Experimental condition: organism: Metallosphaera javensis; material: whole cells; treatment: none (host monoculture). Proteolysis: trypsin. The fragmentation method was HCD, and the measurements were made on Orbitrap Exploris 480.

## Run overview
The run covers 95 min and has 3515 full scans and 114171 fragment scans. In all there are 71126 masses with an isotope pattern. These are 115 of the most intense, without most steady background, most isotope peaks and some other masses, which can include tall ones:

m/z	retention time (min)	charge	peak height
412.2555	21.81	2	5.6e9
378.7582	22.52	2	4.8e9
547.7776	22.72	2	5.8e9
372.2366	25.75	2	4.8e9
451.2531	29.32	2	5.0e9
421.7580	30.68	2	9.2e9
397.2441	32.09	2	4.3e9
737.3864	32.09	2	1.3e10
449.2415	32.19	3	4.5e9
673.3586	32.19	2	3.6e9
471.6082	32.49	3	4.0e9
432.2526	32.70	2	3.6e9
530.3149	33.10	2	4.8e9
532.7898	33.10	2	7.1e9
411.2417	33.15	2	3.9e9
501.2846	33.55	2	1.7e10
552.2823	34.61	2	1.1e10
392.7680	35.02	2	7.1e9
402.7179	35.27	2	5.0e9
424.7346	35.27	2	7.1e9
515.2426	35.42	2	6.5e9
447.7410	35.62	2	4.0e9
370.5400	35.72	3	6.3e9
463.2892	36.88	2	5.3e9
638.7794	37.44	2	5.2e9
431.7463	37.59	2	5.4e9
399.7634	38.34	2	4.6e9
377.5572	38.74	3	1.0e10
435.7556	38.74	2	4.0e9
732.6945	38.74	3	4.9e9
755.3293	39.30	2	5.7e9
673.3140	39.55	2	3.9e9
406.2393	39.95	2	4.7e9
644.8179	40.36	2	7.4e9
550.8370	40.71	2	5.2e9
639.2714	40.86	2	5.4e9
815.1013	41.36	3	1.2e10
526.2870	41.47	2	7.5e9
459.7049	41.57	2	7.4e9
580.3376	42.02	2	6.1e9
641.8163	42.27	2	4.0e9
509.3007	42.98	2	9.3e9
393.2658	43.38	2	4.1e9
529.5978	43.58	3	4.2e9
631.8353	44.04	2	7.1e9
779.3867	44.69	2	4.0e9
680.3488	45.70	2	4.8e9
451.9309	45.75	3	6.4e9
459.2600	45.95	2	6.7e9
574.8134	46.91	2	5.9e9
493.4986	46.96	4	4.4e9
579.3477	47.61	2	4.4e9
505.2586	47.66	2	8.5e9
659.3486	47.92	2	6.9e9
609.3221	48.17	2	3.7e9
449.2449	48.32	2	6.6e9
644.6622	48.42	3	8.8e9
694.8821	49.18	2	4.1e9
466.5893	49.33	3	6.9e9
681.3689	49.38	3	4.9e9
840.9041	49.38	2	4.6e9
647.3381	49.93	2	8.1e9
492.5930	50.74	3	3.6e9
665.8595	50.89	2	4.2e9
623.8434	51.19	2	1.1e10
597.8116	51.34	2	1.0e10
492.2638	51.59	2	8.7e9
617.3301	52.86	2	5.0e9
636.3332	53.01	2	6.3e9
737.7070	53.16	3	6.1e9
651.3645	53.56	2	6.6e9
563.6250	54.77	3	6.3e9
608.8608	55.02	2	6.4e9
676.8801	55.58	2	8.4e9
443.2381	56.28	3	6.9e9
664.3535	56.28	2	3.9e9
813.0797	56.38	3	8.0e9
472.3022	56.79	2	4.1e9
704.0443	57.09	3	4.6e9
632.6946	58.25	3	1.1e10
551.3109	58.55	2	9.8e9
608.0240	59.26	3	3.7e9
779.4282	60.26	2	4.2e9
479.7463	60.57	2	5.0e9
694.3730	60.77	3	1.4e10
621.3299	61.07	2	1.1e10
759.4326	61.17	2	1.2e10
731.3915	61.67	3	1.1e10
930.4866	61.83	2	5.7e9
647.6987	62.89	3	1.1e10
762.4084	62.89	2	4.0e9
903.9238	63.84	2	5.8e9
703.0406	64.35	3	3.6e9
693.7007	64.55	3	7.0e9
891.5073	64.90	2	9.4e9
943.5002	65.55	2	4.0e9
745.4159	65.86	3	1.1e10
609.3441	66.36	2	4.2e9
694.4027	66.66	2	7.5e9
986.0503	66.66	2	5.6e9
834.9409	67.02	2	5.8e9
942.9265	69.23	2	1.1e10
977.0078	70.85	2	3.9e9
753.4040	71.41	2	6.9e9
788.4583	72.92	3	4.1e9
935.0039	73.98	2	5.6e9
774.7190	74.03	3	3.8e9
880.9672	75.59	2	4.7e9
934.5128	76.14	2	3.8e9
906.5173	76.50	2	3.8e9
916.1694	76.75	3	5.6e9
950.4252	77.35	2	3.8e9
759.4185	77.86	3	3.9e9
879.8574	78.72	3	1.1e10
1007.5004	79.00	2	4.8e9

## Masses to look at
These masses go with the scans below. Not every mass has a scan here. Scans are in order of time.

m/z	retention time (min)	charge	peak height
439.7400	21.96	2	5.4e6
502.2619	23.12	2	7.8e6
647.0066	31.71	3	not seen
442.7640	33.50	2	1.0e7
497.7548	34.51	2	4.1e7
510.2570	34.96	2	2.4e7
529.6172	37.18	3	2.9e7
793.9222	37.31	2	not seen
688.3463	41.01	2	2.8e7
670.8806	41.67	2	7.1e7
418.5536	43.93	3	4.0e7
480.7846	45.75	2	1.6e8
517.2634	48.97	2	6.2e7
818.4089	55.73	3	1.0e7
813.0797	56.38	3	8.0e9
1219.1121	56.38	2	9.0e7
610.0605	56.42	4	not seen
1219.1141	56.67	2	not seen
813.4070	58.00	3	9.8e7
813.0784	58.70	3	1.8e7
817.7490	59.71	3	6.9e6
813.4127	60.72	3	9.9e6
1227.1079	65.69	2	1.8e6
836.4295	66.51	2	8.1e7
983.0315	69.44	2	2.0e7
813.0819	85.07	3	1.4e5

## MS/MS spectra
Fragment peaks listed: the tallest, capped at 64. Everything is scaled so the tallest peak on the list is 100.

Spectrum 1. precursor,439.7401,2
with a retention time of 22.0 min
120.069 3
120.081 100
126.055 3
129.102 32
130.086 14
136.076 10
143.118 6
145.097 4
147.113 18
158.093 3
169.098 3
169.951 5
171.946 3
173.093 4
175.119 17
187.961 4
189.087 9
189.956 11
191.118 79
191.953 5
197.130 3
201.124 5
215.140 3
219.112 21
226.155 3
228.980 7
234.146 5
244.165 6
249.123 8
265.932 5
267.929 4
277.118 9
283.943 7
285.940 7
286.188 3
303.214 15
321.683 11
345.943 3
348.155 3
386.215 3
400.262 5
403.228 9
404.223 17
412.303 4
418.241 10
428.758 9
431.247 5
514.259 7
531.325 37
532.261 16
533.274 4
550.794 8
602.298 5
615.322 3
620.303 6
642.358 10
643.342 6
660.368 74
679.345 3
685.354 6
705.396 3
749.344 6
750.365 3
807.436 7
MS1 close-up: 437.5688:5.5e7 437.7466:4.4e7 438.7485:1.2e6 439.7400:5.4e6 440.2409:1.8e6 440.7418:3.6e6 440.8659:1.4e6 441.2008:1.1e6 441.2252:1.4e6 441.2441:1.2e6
Best candidate: AFELDRK
Est. probability: 0.99
Also possible: none in contention
Peak annotations: 120.08 (imm. F), 129.10 (y1-H2O+), 130.09 (y1-NH3+), 147.11 (y1+), 191.12 (a2+), 219.11 (b2+), 249.12 (int(FE-CO)), 277.12 (int(FE)), 286.19 (y2-NH3+), 303.21 (y2+), 321.68 (y5-H2O++), 348.16 (b3+), 404.22 (y6++), 418.24 (y3+), 514.26 (int(ELDR)), 531.33 (y4+), 642.36 (y5-H2O+), 643.34 (y5-NH3+), 660.37 (y5+), 807.44 (y6+)

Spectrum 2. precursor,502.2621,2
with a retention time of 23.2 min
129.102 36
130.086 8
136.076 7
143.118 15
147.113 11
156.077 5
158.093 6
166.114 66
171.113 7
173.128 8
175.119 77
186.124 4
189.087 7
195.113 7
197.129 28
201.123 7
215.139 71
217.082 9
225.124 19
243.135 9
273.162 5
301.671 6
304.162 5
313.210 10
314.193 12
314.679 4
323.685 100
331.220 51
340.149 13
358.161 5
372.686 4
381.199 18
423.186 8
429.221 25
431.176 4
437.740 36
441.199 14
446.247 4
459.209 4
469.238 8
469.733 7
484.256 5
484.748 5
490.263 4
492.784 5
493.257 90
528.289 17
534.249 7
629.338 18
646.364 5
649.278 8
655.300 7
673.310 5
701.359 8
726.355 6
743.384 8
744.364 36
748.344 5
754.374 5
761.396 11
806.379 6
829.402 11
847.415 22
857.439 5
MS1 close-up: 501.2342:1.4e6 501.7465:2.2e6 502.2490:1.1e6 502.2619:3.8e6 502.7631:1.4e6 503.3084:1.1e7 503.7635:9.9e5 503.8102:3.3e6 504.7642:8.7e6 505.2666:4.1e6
Best candidate: ELDTVDRR
Est. probability: 0.99
Also possible: none in contention
Peak annotations: 158.09 (y1-NH3+), 173.13 (int(TV-CO)), 175.12 (y1+), 189.09 (int(DT-CO)), 201.12 (int(TV)), 215.14 (a2+), 217.08 (int(DT)), 225.12 (b2-H2O+), 243.14 (b2+), 273.16 (y4++), 313.21 (y2-H2O+), 314.19 (y2-NH3+), 314.68 (y5-H2O++), 323.69 (y5++), 331.22 (y2+), 340.15 (b3-H2O+), 358.16 (b3+), 372.69 (y6-NH3++), 381.20 (y6++), 429.22 (y3-NH3+), 431.18 (int(DTVD)), 437.74 (y7++), 441.20 (b4-H2O+), 446.25 (y3+), 459.21 (b4+), 493.26 (p-H2O++), 528.29 (y4-NH3+), 629.34 (y5-NH3+), 646.36 (y5+), 655.30 (b6-H2O+), 673.31 (b6+), 743.38 (y6-H2O+), 744.36 (y6-NH3+), 761.40 (y6+), 829.40 (b7+)

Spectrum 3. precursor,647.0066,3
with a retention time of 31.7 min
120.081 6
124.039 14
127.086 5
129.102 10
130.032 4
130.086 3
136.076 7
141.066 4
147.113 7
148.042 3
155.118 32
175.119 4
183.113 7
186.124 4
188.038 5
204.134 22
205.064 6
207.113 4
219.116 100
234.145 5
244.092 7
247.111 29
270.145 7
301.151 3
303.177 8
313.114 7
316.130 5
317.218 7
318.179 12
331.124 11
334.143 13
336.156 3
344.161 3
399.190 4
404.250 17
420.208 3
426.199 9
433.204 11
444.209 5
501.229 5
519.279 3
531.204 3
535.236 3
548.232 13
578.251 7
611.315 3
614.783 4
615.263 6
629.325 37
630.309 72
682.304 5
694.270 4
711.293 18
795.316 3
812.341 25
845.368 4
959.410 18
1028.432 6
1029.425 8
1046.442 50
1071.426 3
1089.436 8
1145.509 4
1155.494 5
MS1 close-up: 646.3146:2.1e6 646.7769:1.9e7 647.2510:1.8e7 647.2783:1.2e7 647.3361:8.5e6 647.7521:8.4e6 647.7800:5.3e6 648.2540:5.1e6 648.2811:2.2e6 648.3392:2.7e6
Best candidate: unknown
Several fragments fit a peptide of similar m/z: M[Oxidation]VSFTYDDNGK/2 at m/z 646.78, with 147.11 (y1+), 204.13 (y2+), 247.11 (b2+), 318.18 (y3+), 334.14 (b3+), 433.20 (y4+), 548.23 (y5+), 711.29 (y6+), 812.34 (y7+), 959.41 (y8+), 1046.44 (y9+), 1145.51 (y10+)

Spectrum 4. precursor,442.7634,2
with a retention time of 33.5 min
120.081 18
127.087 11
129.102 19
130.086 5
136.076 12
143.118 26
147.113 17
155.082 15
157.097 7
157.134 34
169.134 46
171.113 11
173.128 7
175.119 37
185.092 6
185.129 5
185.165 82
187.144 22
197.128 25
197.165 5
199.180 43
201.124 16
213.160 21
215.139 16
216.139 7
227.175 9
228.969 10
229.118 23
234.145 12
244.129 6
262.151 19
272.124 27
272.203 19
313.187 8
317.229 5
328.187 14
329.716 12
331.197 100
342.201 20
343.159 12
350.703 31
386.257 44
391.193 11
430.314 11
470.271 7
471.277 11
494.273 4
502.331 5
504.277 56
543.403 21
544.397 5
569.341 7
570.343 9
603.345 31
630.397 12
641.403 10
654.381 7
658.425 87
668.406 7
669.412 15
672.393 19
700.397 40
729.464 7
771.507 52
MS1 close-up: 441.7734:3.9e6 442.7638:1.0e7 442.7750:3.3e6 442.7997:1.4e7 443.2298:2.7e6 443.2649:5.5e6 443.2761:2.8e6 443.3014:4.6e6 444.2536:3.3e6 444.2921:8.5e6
Best candidate: AIPVIESR
Est. probability: 0.95
Also possible: none in contention
Peak annotations: 157.13 (a2+), 175.12 (y1+), 185.13 (b2+), 244.13 (y4-NH3++), 262.15 (y2+), 342.20 (int(VIE)), 350.70 (y6++), 391.19 (y3+), 504.28 (y4+), 603.35 (y5+), 700.40 (y6+)

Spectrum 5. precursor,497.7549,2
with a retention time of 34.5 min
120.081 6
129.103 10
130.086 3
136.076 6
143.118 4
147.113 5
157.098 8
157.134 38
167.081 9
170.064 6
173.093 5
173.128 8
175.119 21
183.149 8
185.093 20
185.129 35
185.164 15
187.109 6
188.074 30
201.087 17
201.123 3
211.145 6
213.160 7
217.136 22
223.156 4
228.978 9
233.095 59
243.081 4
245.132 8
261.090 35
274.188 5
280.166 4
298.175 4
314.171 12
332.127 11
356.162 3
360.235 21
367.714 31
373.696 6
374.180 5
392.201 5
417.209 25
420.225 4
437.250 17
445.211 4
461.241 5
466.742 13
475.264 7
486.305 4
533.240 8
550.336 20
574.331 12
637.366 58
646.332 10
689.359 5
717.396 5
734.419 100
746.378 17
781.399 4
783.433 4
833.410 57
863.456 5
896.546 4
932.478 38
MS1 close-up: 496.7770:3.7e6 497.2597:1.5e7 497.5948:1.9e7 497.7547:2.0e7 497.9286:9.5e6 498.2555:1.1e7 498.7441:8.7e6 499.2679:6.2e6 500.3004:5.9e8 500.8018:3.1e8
Best candidate: MEPSIYVR
Est. probability: 0.99
Also possible: none in contention
Peak annotations: 136.08 (imm. Y), 175.12 (y1+), 233.10 (a2+), 243.08 (b2-H2O+), 261.09 (b2+), 274.19 (y2+), 280.17 (int(PSI-H2O)), 298.18 (int(PSI)), 367.71 (y6++), 420.23 (y3-NH3+), 437.25 (y3+), 461.24 (int(PSIY)), 550.34 (y4+), 637.37 (y5+), 717.40 (y6-NH3+), 734.42 (y6+), 863.46 (y7+)

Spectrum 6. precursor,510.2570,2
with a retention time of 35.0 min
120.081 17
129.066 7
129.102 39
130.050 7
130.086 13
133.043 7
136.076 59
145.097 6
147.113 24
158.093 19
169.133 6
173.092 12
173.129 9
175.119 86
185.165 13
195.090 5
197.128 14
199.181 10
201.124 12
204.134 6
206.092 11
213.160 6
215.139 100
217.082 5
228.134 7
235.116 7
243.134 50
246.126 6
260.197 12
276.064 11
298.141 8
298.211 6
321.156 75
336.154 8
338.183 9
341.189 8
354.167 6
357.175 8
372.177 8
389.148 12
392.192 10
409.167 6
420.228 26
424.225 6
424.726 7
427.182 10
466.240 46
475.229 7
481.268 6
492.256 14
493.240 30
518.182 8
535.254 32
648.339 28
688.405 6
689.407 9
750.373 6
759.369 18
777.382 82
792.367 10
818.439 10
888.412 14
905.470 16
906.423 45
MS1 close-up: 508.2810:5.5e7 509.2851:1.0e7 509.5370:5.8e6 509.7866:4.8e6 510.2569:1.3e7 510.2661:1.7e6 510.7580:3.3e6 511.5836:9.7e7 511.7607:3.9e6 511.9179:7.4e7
Best candidate: LEELDC[Carbamidomethyl]IK
Est. probability: 0.99
Also possible: none in contention
Peak annotations: 129.10 (y1-H2O+), 130.09 (y1-NH3+), 133.04 (imm. C(cam)), 147.11 (y1+), 215.14 (a2+), 243.13 (b2+), 260.20 (y2+), 354.17 (b3-H2O+), 372.18 (b3+), 389.15 (int(LDC[Carbamidomethyl])), 420.23 (y3+), 535.25 (y4+), 648.34 (y5+), 759.37 (y6-H2O+), 777.38 (y6+), 888.41 (y7-H2O+), 906.42 (y7+)

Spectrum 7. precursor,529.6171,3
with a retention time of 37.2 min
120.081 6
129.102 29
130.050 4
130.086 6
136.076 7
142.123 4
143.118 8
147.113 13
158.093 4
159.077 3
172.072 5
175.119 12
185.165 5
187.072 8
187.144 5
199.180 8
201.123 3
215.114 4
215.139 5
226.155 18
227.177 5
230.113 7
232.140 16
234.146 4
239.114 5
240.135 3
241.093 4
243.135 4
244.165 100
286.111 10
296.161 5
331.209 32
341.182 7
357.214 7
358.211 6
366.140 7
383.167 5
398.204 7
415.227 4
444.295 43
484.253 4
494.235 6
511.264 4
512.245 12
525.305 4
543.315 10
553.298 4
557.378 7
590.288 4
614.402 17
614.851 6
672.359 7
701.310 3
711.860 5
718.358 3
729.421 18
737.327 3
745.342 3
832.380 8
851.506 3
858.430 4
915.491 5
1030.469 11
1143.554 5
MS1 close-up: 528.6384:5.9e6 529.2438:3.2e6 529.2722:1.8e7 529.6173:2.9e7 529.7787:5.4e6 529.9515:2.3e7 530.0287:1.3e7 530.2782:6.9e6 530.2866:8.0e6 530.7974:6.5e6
Best candidate: KEVSVEGQ[Deamidated]DGLLVGR
Est. probability: 0.98
Also possible: none in contention
Peak annotations: 158.09 (y1-NH3+), 175.12 (y1+), 215.11 (y2-NH3+), 232.14 (y2+), 240.14 (b2-H2O+), 331.21 (y3+), 357.21 (b3+), 444.30 (y4+), 525.31 (b5-H2O+), 543.32 (b5+), 557.38 (y5+), 614.40 (y6+), 672.36 (b6+), 729.42 (y7+), 858.43 (b8+), 915.49 (y9+), 1030.47 (b10+), 1143.55 (b11+)

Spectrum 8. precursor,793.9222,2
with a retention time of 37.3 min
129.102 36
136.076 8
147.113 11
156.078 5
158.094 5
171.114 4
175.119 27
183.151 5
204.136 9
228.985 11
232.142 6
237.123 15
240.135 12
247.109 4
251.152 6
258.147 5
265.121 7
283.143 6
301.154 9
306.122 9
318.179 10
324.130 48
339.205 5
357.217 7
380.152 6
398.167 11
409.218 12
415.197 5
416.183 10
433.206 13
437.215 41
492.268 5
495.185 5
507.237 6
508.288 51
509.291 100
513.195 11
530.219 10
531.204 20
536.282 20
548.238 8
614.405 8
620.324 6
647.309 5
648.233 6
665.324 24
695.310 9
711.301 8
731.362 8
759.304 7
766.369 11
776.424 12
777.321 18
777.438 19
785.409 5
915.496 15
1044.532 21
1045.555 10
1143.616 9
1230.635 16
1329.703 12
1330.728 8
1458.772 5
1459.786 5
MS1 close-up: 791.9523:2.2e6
Same neutral mass as scan 7, at another charge and at about the same time. The peaks in common include scan 7's b3+, y1+, y2+, y6+ and y9+.
Best candidate: KEVSVEGQ[Deamidated]DGLLVGR
Est. probability: 0.95
Also possible: none in contention
Peak annotations: 158.09 (y1-NH3+), 175.12 (y1+), 232.14 (y2+), 240.14 (b2-H2O+), 258.15 (b2+), 339.21 (b3-H2O+), 357.22 (b3+), 507.24 (b10-NH3++), 614.41 (y6+), 620.32 (b12-NH3++), 785.41 (p-NH3++), 915.50 (y9+), 1044.53 (y10+), 1143.62 (y11+), 1230.64 (y12+), 1329.70 (y13+), 1458.77 (y14+), 1459.79 (y14+ M+1)

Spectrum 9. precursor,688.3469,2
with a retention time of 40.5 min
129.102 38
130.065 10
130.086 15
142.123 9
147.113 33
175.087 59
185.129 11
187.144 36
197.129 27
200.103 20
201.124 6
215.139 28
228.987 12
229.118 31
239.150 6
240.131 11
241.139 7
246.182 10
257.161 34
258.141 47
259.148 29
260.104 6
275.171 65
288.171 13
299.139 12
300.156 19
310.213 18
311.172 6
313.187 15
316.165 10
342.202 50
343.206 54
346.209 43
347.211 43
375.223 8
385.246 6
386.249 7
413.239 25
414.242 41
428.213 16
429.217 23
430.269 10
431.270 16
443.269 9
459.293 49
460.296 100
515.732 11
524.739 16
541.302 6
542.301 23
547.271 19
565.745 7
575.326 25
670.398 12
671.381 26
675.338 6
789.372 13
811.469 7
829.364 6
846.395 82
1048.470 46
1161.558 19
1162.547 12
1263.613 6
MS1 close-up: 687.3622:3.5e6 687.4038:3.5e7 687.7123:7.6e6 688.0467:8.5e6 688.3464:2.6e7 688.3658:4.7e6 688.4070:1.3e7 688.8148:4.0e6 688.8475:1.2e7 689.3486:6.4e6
Best candidate: not identified

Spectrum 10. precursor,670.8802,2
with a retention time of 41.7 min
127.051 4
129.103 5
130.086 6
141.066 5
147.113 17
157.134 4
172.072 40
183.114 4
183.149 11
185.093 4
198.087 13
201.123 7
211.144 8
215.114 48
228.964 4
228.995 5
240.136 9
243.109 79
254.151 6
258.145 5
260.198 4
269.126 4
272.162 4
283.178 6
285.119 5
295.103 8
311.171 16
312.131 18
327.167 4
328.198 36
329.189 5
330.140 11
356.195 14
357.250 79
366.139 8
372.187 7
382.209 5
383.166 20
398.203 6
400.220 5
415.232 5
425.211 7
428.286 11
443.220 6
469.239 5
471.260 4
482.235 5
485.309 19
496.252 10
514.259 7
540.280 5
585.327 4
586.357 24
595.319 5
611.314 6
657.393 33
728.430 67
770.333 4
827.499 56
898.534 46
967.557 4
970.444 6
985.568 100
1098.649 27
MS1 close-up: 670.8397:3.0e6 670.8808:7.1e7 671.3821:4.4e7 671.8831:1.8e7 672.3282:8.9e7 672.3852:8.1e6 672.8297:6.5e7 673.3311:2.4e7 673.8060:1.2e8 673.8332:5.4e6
Best candidate: GGGALSAVAATGAPIK
Est. probability: 0.99
Also possible: none in contention
Peak annotations: 129.10 (y1-H2O+), 130.09 (y1-NH3+), 147.11 (y1+), 172.07 (b3+), 183.11 (int(LS-H2O)), 183.15 (int(PI-CO)), 201.12 (int(LS)), 211.14 (int(PI)), 215.11 (a4+), 240.14 (int(SAV-H2O)), 243.11 (b4+), 254.15 (int(ALS-H2O)), 258.15 (int(SAV)), 260.20 (y2+), 272.16 (int(ALS)), 327.17 (int(TGAP)), 328.20 (a5+), 356.20 (b5+), 357.25 (y3+), 415.23 (a6+), 425.21 (b6-H2O+), 428.29 (y4+), 443.22 (b6+), 485.31 (y5+), 496.25 (b7-H2O+), 514.26 (b7+), 586.36 (y6+), 595.32 (b8-H2O+), 657.39 (y7+), 728.43 (y8+), 827.50 (y9+), 898.53 (y10+), 967.56 (y11-H2O+), 985.57 (y11+), 1098.65 (y12+)

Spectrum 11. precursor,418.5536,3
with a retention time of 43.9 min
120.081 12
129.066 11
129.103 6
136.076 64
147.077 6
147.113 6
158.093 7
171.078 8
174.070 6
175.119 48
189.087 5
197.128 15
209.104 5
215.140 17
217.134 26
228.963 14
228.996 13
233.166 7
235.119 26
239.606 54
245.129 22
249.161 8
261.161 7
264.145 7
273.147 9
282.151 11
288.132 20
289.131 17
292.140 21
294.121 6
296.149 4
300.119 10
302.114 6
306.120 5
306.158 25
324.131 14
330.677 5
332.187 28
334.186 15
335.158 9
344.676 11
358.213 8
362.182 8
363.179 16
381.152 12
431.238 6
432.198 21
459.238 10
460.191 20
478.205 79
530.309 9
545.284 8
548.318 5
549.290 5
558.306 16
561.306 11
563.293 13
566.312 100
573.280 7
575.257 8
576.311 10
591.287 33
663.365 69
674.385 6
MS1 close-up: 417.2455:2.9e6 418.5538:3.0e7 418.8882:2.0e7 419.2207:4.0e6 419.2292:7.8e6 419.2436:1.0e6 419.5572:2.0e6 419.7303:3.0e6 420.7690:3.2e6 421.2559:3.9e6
Best candidate: PGHADLPFIMR
Est. probability: 0.99
Also possible: none in contention
Peak annotations: 120.08 (imm. F), 158.09 (y1-NH3+), 175.12 (y1+), 209.10 (int(HA)), 217.13 (int(PF-CO)), 233.17 (int(FI-CO)), 239.61 (b5++), 245.13 (int(PF)), 261.16 (int(FI)), 264.15 (a3+), 289.13 (y2-NH3+), 292.14 (b3+), 296.15 (b6++), 306.16 (y2+), 324.13 (int(HAD)), 332.19 (y5++), 344.68 (b7++), 358.21 (int(LPF)), 363.18 (b4+), 381.15 (int(GHAD)), 460.19 (b5-H2O+), 478.21 (b5+), 549.29 (y4-NH3+), 563.29 (a6+), 566.31 (y4+), 573.28 (b6-H2O+), 591.29 (b6+), 663.37 (y5+)

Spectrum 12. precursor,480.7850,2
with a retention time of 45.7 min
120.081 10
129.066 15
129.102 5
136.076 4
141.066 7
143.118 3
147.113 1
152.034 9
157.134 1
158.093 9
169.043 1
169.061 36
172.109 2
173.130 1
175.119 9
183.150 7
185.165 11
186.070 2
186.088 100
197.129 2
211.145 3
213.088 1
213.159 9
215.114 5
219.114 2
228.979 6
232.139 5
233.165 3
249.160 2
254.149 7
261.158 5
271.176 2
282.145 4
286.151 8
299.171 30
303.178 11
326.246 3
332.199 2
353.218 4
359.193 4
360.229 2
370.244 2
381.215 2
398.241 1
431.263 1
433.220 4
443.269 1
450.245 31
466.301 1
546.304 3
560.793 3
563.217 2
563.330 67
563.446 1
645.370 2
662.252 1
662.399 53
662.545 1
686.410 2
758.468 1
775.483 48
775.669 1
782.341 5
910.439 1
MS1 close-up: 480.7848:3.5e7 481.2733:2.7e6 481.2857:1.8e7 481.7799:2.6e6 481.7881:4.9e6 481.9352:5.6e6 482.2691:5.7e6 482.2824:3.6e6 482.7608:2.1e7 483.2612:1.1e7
Best candidate: GQLVLFAGR
Est. probability: 0.99
Also possible: none in contention
Peak annotations: 120.08 (imm. F), 129.07 (int(AG)), 158.09 (a2+), 169.06 (b2-NH3+), 175.12 (y1+), 185.17 (int(LV-CO)), 186.09 (b2+), 213.16 (int(LV)), 215.11 (y2-NH3+), 219.11 (int(FA)), 232.14 (y2+), 233.17 (int(LF-CO)), 261.16 (int(LF)), 271.18 (a3+), 282.15 (b3-NH3+), 286.15 (y3-NH3+), 299.17 (b3+), 303.18 (y3+), 326.25 (int(LVL)), 332.20 (int(LFA)), 360.23 (int(VLF)), 370.24 (a4+), 381.22 (b4-NH3+), 398.24 (b4+), 431.26 (int(VLFA)), 433.22 (y4-NH3+), 450.25 (y4+), 546.30 (y5-NH3+), 563.33 (y5+), 645.37 (y6-NH3+), 662.40 (y6+), 775.48 (y7+)

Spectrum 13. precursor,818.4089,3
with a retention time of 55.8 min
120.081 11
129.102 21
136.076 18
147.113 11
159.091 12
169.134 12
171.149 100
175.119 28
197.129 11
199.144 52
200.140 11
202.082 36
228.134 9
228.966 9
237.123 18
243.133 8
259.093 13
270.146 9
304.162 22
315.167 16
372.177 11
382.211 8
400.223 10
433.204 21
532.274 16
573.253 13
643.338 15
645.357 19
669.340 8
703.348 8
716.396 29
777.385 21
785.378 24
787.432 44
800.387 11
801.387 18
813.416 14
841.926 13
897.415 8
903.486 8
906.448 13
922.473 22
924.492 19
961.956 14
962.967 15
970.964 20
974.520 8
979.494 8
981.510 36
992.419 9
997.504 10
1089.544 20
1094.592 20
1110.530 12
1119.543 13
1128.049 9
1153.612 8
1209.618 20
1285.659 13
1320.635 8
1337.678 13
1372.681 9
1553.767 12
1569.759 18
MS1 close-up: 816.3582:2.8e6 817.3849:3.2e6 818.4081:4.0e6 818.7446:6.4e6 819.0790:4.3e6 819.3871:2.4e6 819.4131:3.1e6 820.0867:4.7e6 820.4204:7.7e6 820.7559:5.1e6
Best candidate: unknown

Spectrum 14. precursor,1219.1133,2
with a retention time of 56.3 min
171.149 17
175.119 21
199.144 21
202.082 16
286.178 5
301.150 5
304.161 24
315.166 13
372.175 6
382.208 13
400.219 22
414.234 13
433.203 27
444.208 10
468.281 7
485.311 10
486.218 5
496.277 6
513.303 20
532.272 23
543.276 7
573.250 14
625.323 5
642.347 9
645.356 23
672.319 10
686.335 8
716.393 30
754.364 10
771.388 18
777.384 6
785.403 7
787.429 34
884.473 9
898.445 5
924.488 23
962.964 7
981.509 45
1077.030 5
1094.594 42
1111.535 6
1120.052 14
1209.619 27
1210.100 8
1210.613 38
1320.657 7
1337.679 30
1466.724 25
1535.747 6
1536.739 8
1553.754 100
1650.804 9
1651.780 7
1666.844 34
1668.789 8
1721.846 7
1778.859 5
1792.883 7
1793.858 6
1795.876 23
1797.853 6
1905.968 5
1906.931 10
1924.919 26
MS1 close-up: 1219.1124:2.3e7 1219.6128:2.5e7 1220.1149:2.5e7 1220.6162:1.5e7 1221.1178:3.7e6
Best candidate: VVSNIEEISEQDLGHAALVEER
Est. probability: 0.99
Also possible: none in contention
Peak annotations: 171.15 (a2+), 175.12 (y1+), 199.14 (b2+), 202.08 (int(SN)), 286.18 (b3+), 301.15 (int(VSN)), 304.16 (y2+), 315.17 (int(SNI)), 372.18 (int(IEE)), 382.21 (b4-H2O+), 400.22 (b4+), 414.23 (int(VSNI)), 433.20 (y3+), 444.21 (int(SNIE)), 485.31 (a5+), 486.22 (int(NIEE)), 496.28 (b5-NH3+), 513.30 (b5+), 532.27 (y4+), 625.32 (b6-NH3+), 642.35 (b6+), 645.36 (y5+), 716.39 (y6+), 754.36 (b7-NH3+), 771.39 (b7+), 777.38 (y14++), 787.43 (y7+), 884.47 (b8+), 898.45 (y16++), 924.49 (y8+), 962.96 (y17++), 981.51 (y9+), 1094.59 (y10+), 1111.54 (y20-NH3++), 1120.05 (y20++), 1209.62 (y11+), 1210.10 (p-H2O++), 1210.61 (y11+ M+1), 1320.66 (y12-NH3+), 1337.68 (y12+), 1466.72 (y13+), 1535.75 (y14-H2O+), 1536.74 (y14-NH3+), 1553.75 (y14+), 1650.80 (b15+), 1666.84 (y15+), 1721.85 (b16+), 1778.86 (y16-NH3+), 1792.88 (b17+), 1795.88 (y16+), 1905.97 (b18+), 1924.92 (y17+)

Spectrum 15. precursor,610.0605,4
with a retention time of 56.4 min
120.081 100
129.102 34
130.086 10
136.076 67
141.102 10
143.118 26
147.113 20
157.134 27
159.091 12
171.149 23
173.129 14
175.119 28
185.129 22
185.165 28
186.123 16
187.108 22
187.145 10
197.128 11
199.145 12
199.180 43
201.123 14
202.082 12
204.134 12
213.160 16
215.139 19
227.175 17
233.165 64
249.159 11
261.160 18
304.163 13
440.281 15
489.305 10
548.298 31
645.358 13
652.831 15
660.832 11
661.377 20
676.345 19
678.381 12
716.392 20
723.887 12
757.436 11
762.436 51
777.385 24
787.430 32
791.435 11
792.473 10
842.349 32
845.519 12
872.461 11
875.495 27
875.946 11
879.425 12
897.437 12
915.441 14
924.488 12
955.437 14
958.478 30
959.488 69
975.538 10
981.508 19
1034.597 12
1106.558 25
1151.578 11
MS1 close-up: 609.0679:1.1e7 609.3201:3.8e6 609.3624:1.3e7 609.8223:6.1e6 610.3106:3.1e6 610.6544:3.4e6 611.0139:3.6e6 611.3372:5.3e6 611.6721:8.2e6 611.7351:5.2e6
The same neutral mass as scan 14, at another charge and at about the same time. Shared peaks include scan 14's y1+, y2+, y5+, y6+, y7+, y8+, y9+ and y14++.
Best candidate: VVSNIEEISEQDLGHAALVEER
Est. probability: 0.90
Also possible: none in contention
Peak annotations: 171.15 (a2+), 175.12 (y1+), 199.15 (b2+), 304.16 (y2+), 645.36 (y5+), 660.83 (y12-NH3++), 716.39 (y6+), 777.39 (y14++), 787.43 (y7+), 924.49 (y8+), 981.51 (y9+)

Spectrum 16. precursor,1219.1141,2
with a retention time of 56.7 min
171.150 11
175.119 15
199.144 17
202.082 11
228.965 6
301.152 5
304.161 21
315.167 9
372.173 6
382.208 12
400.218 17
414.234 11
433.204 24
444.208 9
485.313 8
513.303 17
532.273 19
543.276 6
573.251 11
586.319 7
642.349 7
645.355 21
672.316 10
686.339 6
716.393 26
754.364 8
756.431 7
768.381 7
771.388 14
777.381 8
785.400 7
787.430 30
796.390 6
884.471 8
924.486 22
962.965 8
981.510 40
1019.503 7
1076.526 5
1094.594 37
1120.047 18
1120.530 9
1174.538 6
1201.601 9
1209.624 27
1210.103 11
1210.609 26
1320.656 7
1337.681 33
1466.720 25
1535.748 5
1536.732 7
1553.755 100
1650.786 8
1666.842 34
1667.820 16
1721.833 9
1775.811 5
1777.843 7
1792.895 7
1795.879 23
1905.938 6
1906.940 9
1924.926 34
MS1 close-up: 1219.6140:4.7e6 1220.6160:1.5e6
The same neutral mass as scan 15, at another charge and at about the same time. Recurring here: scan 15's y1+, y2+, y5+, y6+, y7+, y8+, y9+ and y14++.
Best candidate: VVSNIEEISEQDLGHAALVEER
Est. probability: 0.99
Also possible: none in contention
Peak annotations: 171.15 (a2+), 175.12 (y1+), 199.14 (b2+), 202.08 (int(SN)), 301.15 (int(VSN)), 304.16 (y2+), 315.17 (int(SNI)), 382.21 (b4-H2O+), 400.22 (b4+), 414.23 (int(VSNI)), 433.20 (y3+), 444.21 (int(SNIE)), 513.30 (b5+), 532.27 (y4+), 642.35 (b6+), 645.36 (y5+), 716.39 (y6+), 754.36 (b7-NH3+), 768.38 (y14-H2O++), 771.39 (b7+), 777.38 (y14++), 787.43 (y7+), 884.47 (b8+), 924.49 (y8+), 962.97 (y17++), 981.51 (y9+), 1019.50 (y18++), 1076.53 (y19++), 1094.59 (y10+), 1120.05 (y20++), 1209.62 (y11+), 1210.10 (p-H2O++), 1210.61 (p-NH3++), 1320.66 (y12-NH3+), 1337.68 (y12+), 1466.72 (y13+), 1535.75 (y14-H2O+), 1536.73 (y14-NH3+), 1553.76 (y14+), 1650.79 (b15+), 1666.84 (y15+), 1721.83 (b16+), 1795.88 (y16+), 1905.94 (b18+), 1906.94 (b18+ M+1), 1924.93 (y17+)

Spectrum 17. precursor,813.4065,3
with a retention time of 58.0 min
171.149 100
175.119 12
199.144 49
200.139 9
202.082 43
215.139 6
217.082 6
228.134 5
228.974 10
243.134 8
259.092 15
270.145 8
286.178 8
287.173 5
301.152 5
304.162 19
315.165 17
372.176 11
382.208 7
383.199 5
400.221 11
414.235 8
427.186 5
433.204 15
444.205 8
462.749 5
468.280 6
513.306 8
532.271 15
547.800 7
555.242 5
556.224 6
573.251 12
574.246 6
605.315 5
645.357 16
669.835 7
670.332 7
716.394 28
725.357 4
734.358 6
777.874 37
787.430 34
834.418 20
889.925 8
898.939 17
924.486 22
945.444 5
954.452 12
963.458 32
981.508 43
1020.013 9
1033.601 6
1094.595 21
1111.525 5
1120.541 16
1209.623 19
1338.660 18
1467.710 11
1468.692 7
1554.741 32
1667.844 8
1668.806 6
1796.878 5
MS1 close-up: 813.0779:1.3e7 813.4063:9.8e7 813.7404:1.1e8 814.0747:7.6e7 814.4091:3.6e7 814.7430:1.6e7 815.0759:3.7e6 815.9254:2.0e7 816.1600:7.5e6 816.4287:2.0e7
Compared with scan 16, the neutral mass is about 0.98 Da heavier. The peaks in common include that scan's y4+, y5+, y6+, y7+, y8+, y9+, y10+ and y11+. Shifted by that mass, divided by the ion's charge: scan 16's y12+ to 1338.66, y13+ to 1467.71, y14+ to 1554.74, y14++ to 777.87, y16+ to 1796.88.
Best candidate: VVSNIEEISEQ[Deamidated]DLGHAALVEER
Est. probability: 0.99
Also possible: none in contention
Peak annotations: 171.15 (a2+), 175.12 (y1+), 199.14 (b2+), 200.14 (int(NI-CO)), 202.08 (int(SN)), 215.14 (int(IE-CO)), 217.08 (int(SE)), 228.13 (int(NI)), 243.13 (int(IE)), 259.09 (int(EE)), 286.18 (b3+), 301.15 (int(VSN)), 304.16 (y2+), 315.17 (int(SNI)), 372.18 (int(IEE)), 382.21 (b4-H2O+), 400.22 (b4+), 414.24 (int(VSNI)), 433.20 (y3+), 462.75 (y8++), 513.31 (b5+), 532.27 (y4+), 547.80 (y10++), 605.32 (y11++), 645.36 (y5+), 669.84 (y12++), 670.33 (y12++ M+1), 716.39 (y6+), 725.36 (y13-H2O++), 734.36 (y13++), 777.87 (y14++), 787.43 (y7+), 834.42 (y15++), 889.93 (y16-H2O++), 898.94 (y16++), 924.49 (y8+), 954.45 (y17-H2O++), 963.46 (y17++), 981.51 (y9+), 1094.60 (y10+), 1111.53 (y20-H2O++), 1120.54 (y20++), 1209.62 (y11+), 1338.66 (y12+), 1467.71 (y13+), 1554.74 (y14+), 1796.88 (y16+)

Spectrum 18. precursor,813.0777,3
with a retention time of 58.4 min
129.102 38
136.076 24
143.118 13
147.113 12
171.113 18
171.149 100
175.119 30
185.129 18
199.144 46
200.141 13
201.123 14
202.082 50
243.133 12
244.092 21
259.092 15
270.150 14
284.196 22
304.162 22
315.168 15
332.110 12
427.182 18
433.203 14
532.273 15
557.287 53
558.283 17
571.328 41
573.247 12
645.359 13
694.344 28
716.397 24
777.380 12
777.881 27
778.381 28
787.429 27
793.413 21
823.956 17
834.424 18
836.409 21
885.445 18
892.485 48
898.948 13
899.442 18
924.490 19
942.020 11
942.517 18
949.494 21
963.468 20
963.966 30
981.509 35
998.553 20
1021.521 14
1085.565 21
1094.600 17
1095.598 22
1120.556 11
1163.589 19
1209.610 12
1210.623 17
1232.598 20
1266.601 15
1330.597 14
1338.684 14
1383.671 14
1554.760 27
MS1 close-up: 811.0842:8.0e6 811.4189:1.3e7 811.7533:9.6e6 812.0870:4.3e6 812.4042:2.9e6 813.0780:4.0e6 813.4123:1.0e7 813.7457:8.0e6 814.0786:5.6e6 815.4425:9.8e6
Same neutral mass as scan 14, at another charge, but 2 min later. Recurring here: scan 14's y5+, y6+, y7+, y8+, y9+, y10+, y11+ and y14++.
Best candidate: VVSNIEEISEQDLGHAALVEER
Est. probability: 0.99
Also possible: none in contention
Peak annotations: 171.15 (a2+), 175.12 (y1+), 199.14 (b2+), 284.20 (int(ALV)), 304.16 (y2+), 315.17 (int(SNI)), 433.20 (y3+), 532.27 (y4+), 645.36 (y5+), 716.40 (y6+), 777.38 (y14++), 787.43 (y7+), 924.49 (y8+), 981.51 (y9+), 1094.60 (y10+), 1095.60 (y10+ M+1), 1209.61 (y11+), 1210.62 (y11+ M+1)
Probably mixed in: DQGYDVLTVADSTSR/2 at m/z 813.88, with 244.09 (b2+), 836.41 (y8+), 949.49 (y9+), 1163.59 (y11+), 1383.67 (y13+)

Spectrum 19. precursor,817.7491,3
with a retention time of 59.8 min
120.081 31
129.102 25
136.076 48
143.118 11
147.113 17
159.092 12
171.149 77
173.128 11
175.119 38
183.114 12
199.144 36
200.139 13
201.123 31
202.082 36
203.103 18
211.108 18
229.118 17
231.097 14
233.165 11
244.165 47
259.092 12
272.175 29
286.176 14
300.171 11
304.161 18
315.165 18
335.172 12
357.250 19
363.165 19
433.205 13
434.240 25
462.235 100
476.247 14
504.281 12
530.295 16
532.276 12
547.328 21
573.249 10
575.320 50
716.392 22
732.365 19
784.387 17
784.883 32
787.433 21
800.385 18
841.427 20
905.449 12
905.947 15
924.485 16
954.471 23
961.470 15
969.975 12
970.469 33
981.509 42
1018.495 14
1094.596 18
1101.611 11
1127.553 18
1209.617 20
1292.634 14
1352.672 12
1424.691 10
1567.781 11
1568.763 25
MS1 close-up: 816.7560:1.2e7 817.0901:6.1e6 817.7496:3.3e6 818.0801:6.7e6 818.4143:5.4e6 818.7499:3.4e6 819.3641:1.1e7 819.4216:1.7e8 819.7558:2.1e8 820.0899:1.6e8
Against scan 16, this peptide measures about 14.01 Da heavier. Shared peaks include that scan's y3+, y4+, y6+, y7+, y8+, y9+, y10+ and y11+. Moved by the same mass, divided by the ion's charge: that scan's y14+ to 1567.78, y14++ to 784.39, y17++ to 969.98.
Best candidate: VVSNIEEISE[Methyl]QDLGHAALVEER
Est. probability: 0.75
Also possible: VVSNIEEISEQD[Methyl]LGHAALVEER [0.10]
The peaks do not settle the modification site.
Peak annotations (best match): 171.15 (a2+), 175.12 (y1+), 199.14 (b2+), 286.18 (b3+), 304.16 (y2+), 315.17 (int(SNI)), 433.21 (y3+), 532.28 (y4+), 716.39 (y6+), 732.37 (y13-NH3++), 784.39 (y14++), 787.43 (y7+), 905.45 (y16++), 905.95 (y16++ M+1), 924.49 (y8+), 954.47 (b9-NH3+), 961.47 (y17-NH3++), 969.98 (y17++), 981.51 (y9+), 1094.60 (y10+), 1209.62 (y11+), 1567.78 (y14+)

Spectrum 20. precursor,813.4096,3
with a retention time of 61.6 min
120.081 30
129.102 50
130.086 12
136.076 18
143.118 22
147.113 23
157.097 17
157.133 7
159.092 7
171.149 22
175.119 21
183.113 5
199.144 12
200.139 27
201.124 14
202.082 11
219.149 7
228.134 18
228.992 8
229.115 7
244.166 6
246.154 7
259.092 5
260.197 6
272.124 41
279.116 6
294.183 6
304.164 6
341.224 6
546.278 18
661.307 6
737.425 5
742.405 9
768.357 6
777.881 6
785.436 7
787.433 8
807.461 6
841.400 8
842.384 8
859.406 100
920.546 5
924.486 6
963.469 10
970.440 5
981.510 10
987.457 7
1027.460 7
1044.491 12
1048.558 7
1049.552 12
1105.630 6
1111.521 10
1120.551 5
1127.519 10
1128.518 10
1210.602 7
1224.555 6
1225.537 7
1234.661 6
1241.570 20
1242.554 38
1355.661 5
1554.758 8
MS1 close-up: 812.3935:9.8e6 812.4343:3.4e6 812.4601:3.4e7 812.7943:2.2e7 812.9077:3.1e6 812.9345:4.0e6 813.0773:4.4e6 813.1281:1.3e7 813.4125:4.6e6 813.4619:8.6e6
Same precursor as scan 17, but 4 min later. Recurring here: that scan's y2+, y7+, y8+, y9+, y14+, y14++, y17++ and y20++.
Best candidate: VVSNIEEISEQ[Deamidated]DLGHAALVEER
Est. probability: 0.60
Also possible: none in contention
Peak annotations: 171.15 (a2+), 175.12 (y1+), 199.14 (b2+), 304.16 (y2+), 777.88 (y14++), 787.43 (y7+), 924.49 (y8+), 963.47 (y17++), 981.51 (y9+), 1111.52 (y20-H2O++), 1120.55 (y20++), 1554.76 (y14+)

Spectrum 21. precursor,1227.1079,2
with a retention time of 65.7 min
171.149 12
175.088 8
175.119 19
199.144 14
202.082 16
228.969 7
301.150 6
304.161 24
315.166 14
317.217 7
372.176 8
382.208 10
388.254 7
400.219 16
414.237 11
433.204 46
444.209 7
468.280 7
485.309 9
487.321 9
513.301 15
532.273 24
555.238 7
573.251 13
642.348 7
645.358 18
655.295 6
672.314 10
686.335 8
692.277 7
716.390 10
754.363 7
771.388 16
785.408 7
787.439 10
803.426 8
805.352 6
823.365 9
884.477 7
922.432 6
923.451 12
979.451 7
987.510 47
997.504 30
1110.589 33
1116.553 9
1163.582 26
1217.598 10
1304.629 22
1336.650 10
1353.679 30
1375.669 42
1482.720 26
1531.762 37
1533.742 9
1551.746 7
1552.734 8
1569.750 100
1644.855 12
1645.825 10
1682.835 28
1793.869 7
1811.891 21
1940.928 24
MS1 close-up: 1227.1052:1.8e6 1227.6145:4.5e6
Against scan 16, this peptide measures about 15.99 Da heavier. Recurring here: scan 16's b7+, b8+, y1+, y2+, y3+, y4+, y5+ and y6+. Shifted by that mass: scan 16's y9+ to 997.50, y10+ to 1110.59, y12+ to 1353.68, y13+ to 1482.72, y14+ to 1569.75.
Best candidate: VVSNIEEISEQDLGH[Oxidation]AALVEER
Est. probability: 0.70
Also possible: none in contention
Peak annotations: 171.15 (a2+), 175.12 (y1+), 199.14 (b2+), 202.08 (int(SN)), 301.15 (int(VSN)), 304.16 (y2+), 315.17 (int(SNI)), 372.18 (int(IEE)), 382.21 (b4-H2O+), 400.22 (b4+), 414.24 (int(VSNI)), 433.20 (y3+), 444.21 (int(SNIE)), 485.31 (a5+), 513.30 (b5+), 532.27 (y4+), 642.35 (b6+), 645.36 (y5+), 716.39 (y6+), 754.36 (b7-NH3+), 771.39 (b7+), 884.48 (b8+), 923.45 (y8-NH3+), 997.50 (y9+), 1110.59 (y10+), 1336.65 (y12-NH3+), 1353.68 (y12+), 1482.72 (y13+), 1551.75 (y14-H2O+), 1552.73 (y14-NH3+), 1569.75 (y14+), 1682.84 (y15+), 1793.87 (y16-H2O+), 1811.89 (y16+), 1940.93 (y17+)

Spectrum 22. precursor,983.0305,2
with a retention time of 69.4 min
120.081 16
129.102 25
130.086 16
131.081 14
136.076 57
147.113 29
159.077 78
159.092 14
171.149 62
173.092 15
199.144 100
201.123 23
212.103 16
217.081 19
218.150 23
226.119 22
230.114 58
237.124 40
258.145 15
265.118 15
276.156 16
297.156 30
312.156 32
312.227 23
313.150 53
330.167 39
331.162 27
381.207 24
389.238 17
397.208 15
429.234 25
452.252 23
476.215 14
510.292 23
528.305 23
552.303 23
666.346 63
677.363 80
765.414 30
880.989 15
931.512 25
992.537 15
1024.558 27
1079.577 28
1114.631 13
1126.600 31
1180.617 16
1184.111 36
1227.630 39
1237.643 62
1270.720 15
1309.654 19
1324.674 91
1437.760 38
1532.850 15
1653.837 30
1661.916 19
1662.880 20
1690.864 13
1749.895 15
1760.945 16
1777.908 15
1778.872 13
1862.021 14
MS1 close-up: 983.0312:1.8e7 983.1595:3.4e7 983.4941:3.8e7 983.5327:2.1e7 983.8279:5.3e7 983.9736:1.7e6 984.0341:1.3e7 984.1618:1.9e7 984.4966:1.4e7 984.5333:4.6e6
Best candidate: VVISELSGTSNLVNYLEK
Est. probability: 0.99
Also possible: none in contention
Peak annotations: 129.10 (y1-H2O+), 130.09 (y1-NH3+), 131.08 (int(GT-CO)), 136.08 (imm. Y), 147.11 (y1+), 159.08 (int(GT)), 171.15 (a2+), 199.14 (b2+), 201.12 (int(IS)), 217.08 (int(SE)), 258.15 (y2-H2O+), 276.16 (y2+), 312.16 (int(ISE-H2O)), 312.23 (b3+), 330.17 (int(ISE)), 389.24 (y3+), 429.23 (int(VISE)), 510.29 (b5-H2O+), 528.31 (b5+), 552.30 (y4+), 666.35 (y5+), 765.41 (y6+), 992.54 (y8+), 1079.58 (y9+), 1180.62 (y10+), 1237.64 (y11+), 1324.67 (y12+), 1437.76 (y13+), 1653.84 (y15+), 1749.90 (y16-NH3+)

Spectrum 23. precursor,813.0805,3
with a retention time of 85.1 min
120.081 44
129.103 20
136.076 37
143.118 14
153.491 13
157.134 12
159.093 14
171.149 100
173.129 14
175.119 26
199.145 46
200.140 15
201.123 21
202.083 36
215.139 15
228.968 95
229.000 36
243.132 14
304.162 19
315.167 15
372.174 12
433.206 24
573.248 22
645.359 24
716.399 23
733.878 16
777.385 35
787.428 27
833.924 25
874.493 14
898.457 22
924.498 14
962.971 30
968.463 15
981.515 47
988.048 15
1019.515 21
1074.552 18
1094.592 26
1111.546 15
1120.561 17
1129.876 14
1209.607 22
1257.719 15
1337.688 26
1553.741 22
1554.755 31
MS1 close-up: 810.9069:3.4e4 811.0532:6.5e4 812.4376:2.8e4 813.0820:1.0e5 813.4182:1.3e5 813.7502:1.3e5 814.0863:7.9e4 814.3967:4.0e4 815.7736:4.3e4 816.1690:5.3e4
The same neutral mass as scan 16, in a different charge state, but 28 min later. Shared peaks include that scan's y9+, y10+, y11+, y12+, y14+, y14++, y17++ and y18++.
Best candidate: VVSNIEEISEQDLGHAALVEER
Est. probability: 0.99
Also possible: none in contention
Peak annotations: 171.15 (a2+), 173.13 (int(IS-CO)), 175.12 (y1+), 199.15 (b2+), 201.12 (int(IS)), 202.08 (int(SN)), 304.16 (y2+), 315.17 (int(SNI)), 433.21 (y3+), 645.36 (y5+), 716.40 (y6+), 733.88 (y13++), 777.39 (y14++), 787.43 (y7+), 833.92 (y15++), 898.46 (y16++), 924.50 (y8+), 962.97 (y17++), 981.52 (y9+), 1019.52 (y18++), 1094.59 (y10+), 1111.55 (y20-NH3++), 1209.61 (y11+), 1337.69 (y12+), 1553.74 (y14+), 1554.76 (y14+ M+1)

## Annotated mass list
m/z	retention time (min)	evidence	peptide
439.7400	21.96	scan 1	AFELDRK
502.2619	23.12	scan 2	ELDTVDRR
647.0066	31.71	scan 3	unknown
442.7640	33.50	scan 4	AIPVIESR
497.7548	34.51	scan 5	MEPSIYVR
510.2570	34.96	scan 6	LEELDC[Carbamidomethyl]IK
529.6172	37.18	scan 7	KEVSVEGQ[Deamidated]DGLLVGR
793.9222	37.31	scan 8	KEVSVEGQ[Deamidated]DGLLVGR
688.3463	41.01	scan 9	unknown
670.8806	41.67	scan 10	GGGALSAVAATGAPIK
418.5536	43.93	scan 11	PGHADLPFIMR
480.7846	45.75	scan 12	GQLVLFAGR
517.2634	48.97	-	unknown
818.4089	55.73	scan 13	unknown
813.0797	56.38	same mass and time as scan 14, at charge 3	VVSNIEEISEQDLGHAALVEER
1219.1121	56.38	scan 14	VVSNIEEISEQDLGHAALVEER
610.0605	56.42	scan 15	VVSNIEEISEQDLGHAALVEER
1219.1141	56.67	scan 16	VVSNIEEISEQDLGHAALVEER
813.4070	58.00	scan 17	VVSNIEEISEQ[Deamidated]DLGHAALVEER
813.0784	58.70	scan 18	VVSNIEEISEQDLGHAALVEER
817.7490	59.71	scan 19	VVSNIEEISE[Methyl]QDLGHAALVEER (site uncertain)
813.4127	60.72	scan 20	VVSNIEEISEQ[Deamidated]DLGHAALVEER (uncertain)
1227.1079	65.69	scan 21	VVSNIEEISEQDLGH[Oxidation]AALVEER (uncertain)
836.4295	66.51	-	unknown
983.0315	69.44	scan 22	VVISELSGTSNLVNYLEK
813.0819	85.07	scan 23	VVSNIEEISEQDLGHAALVEER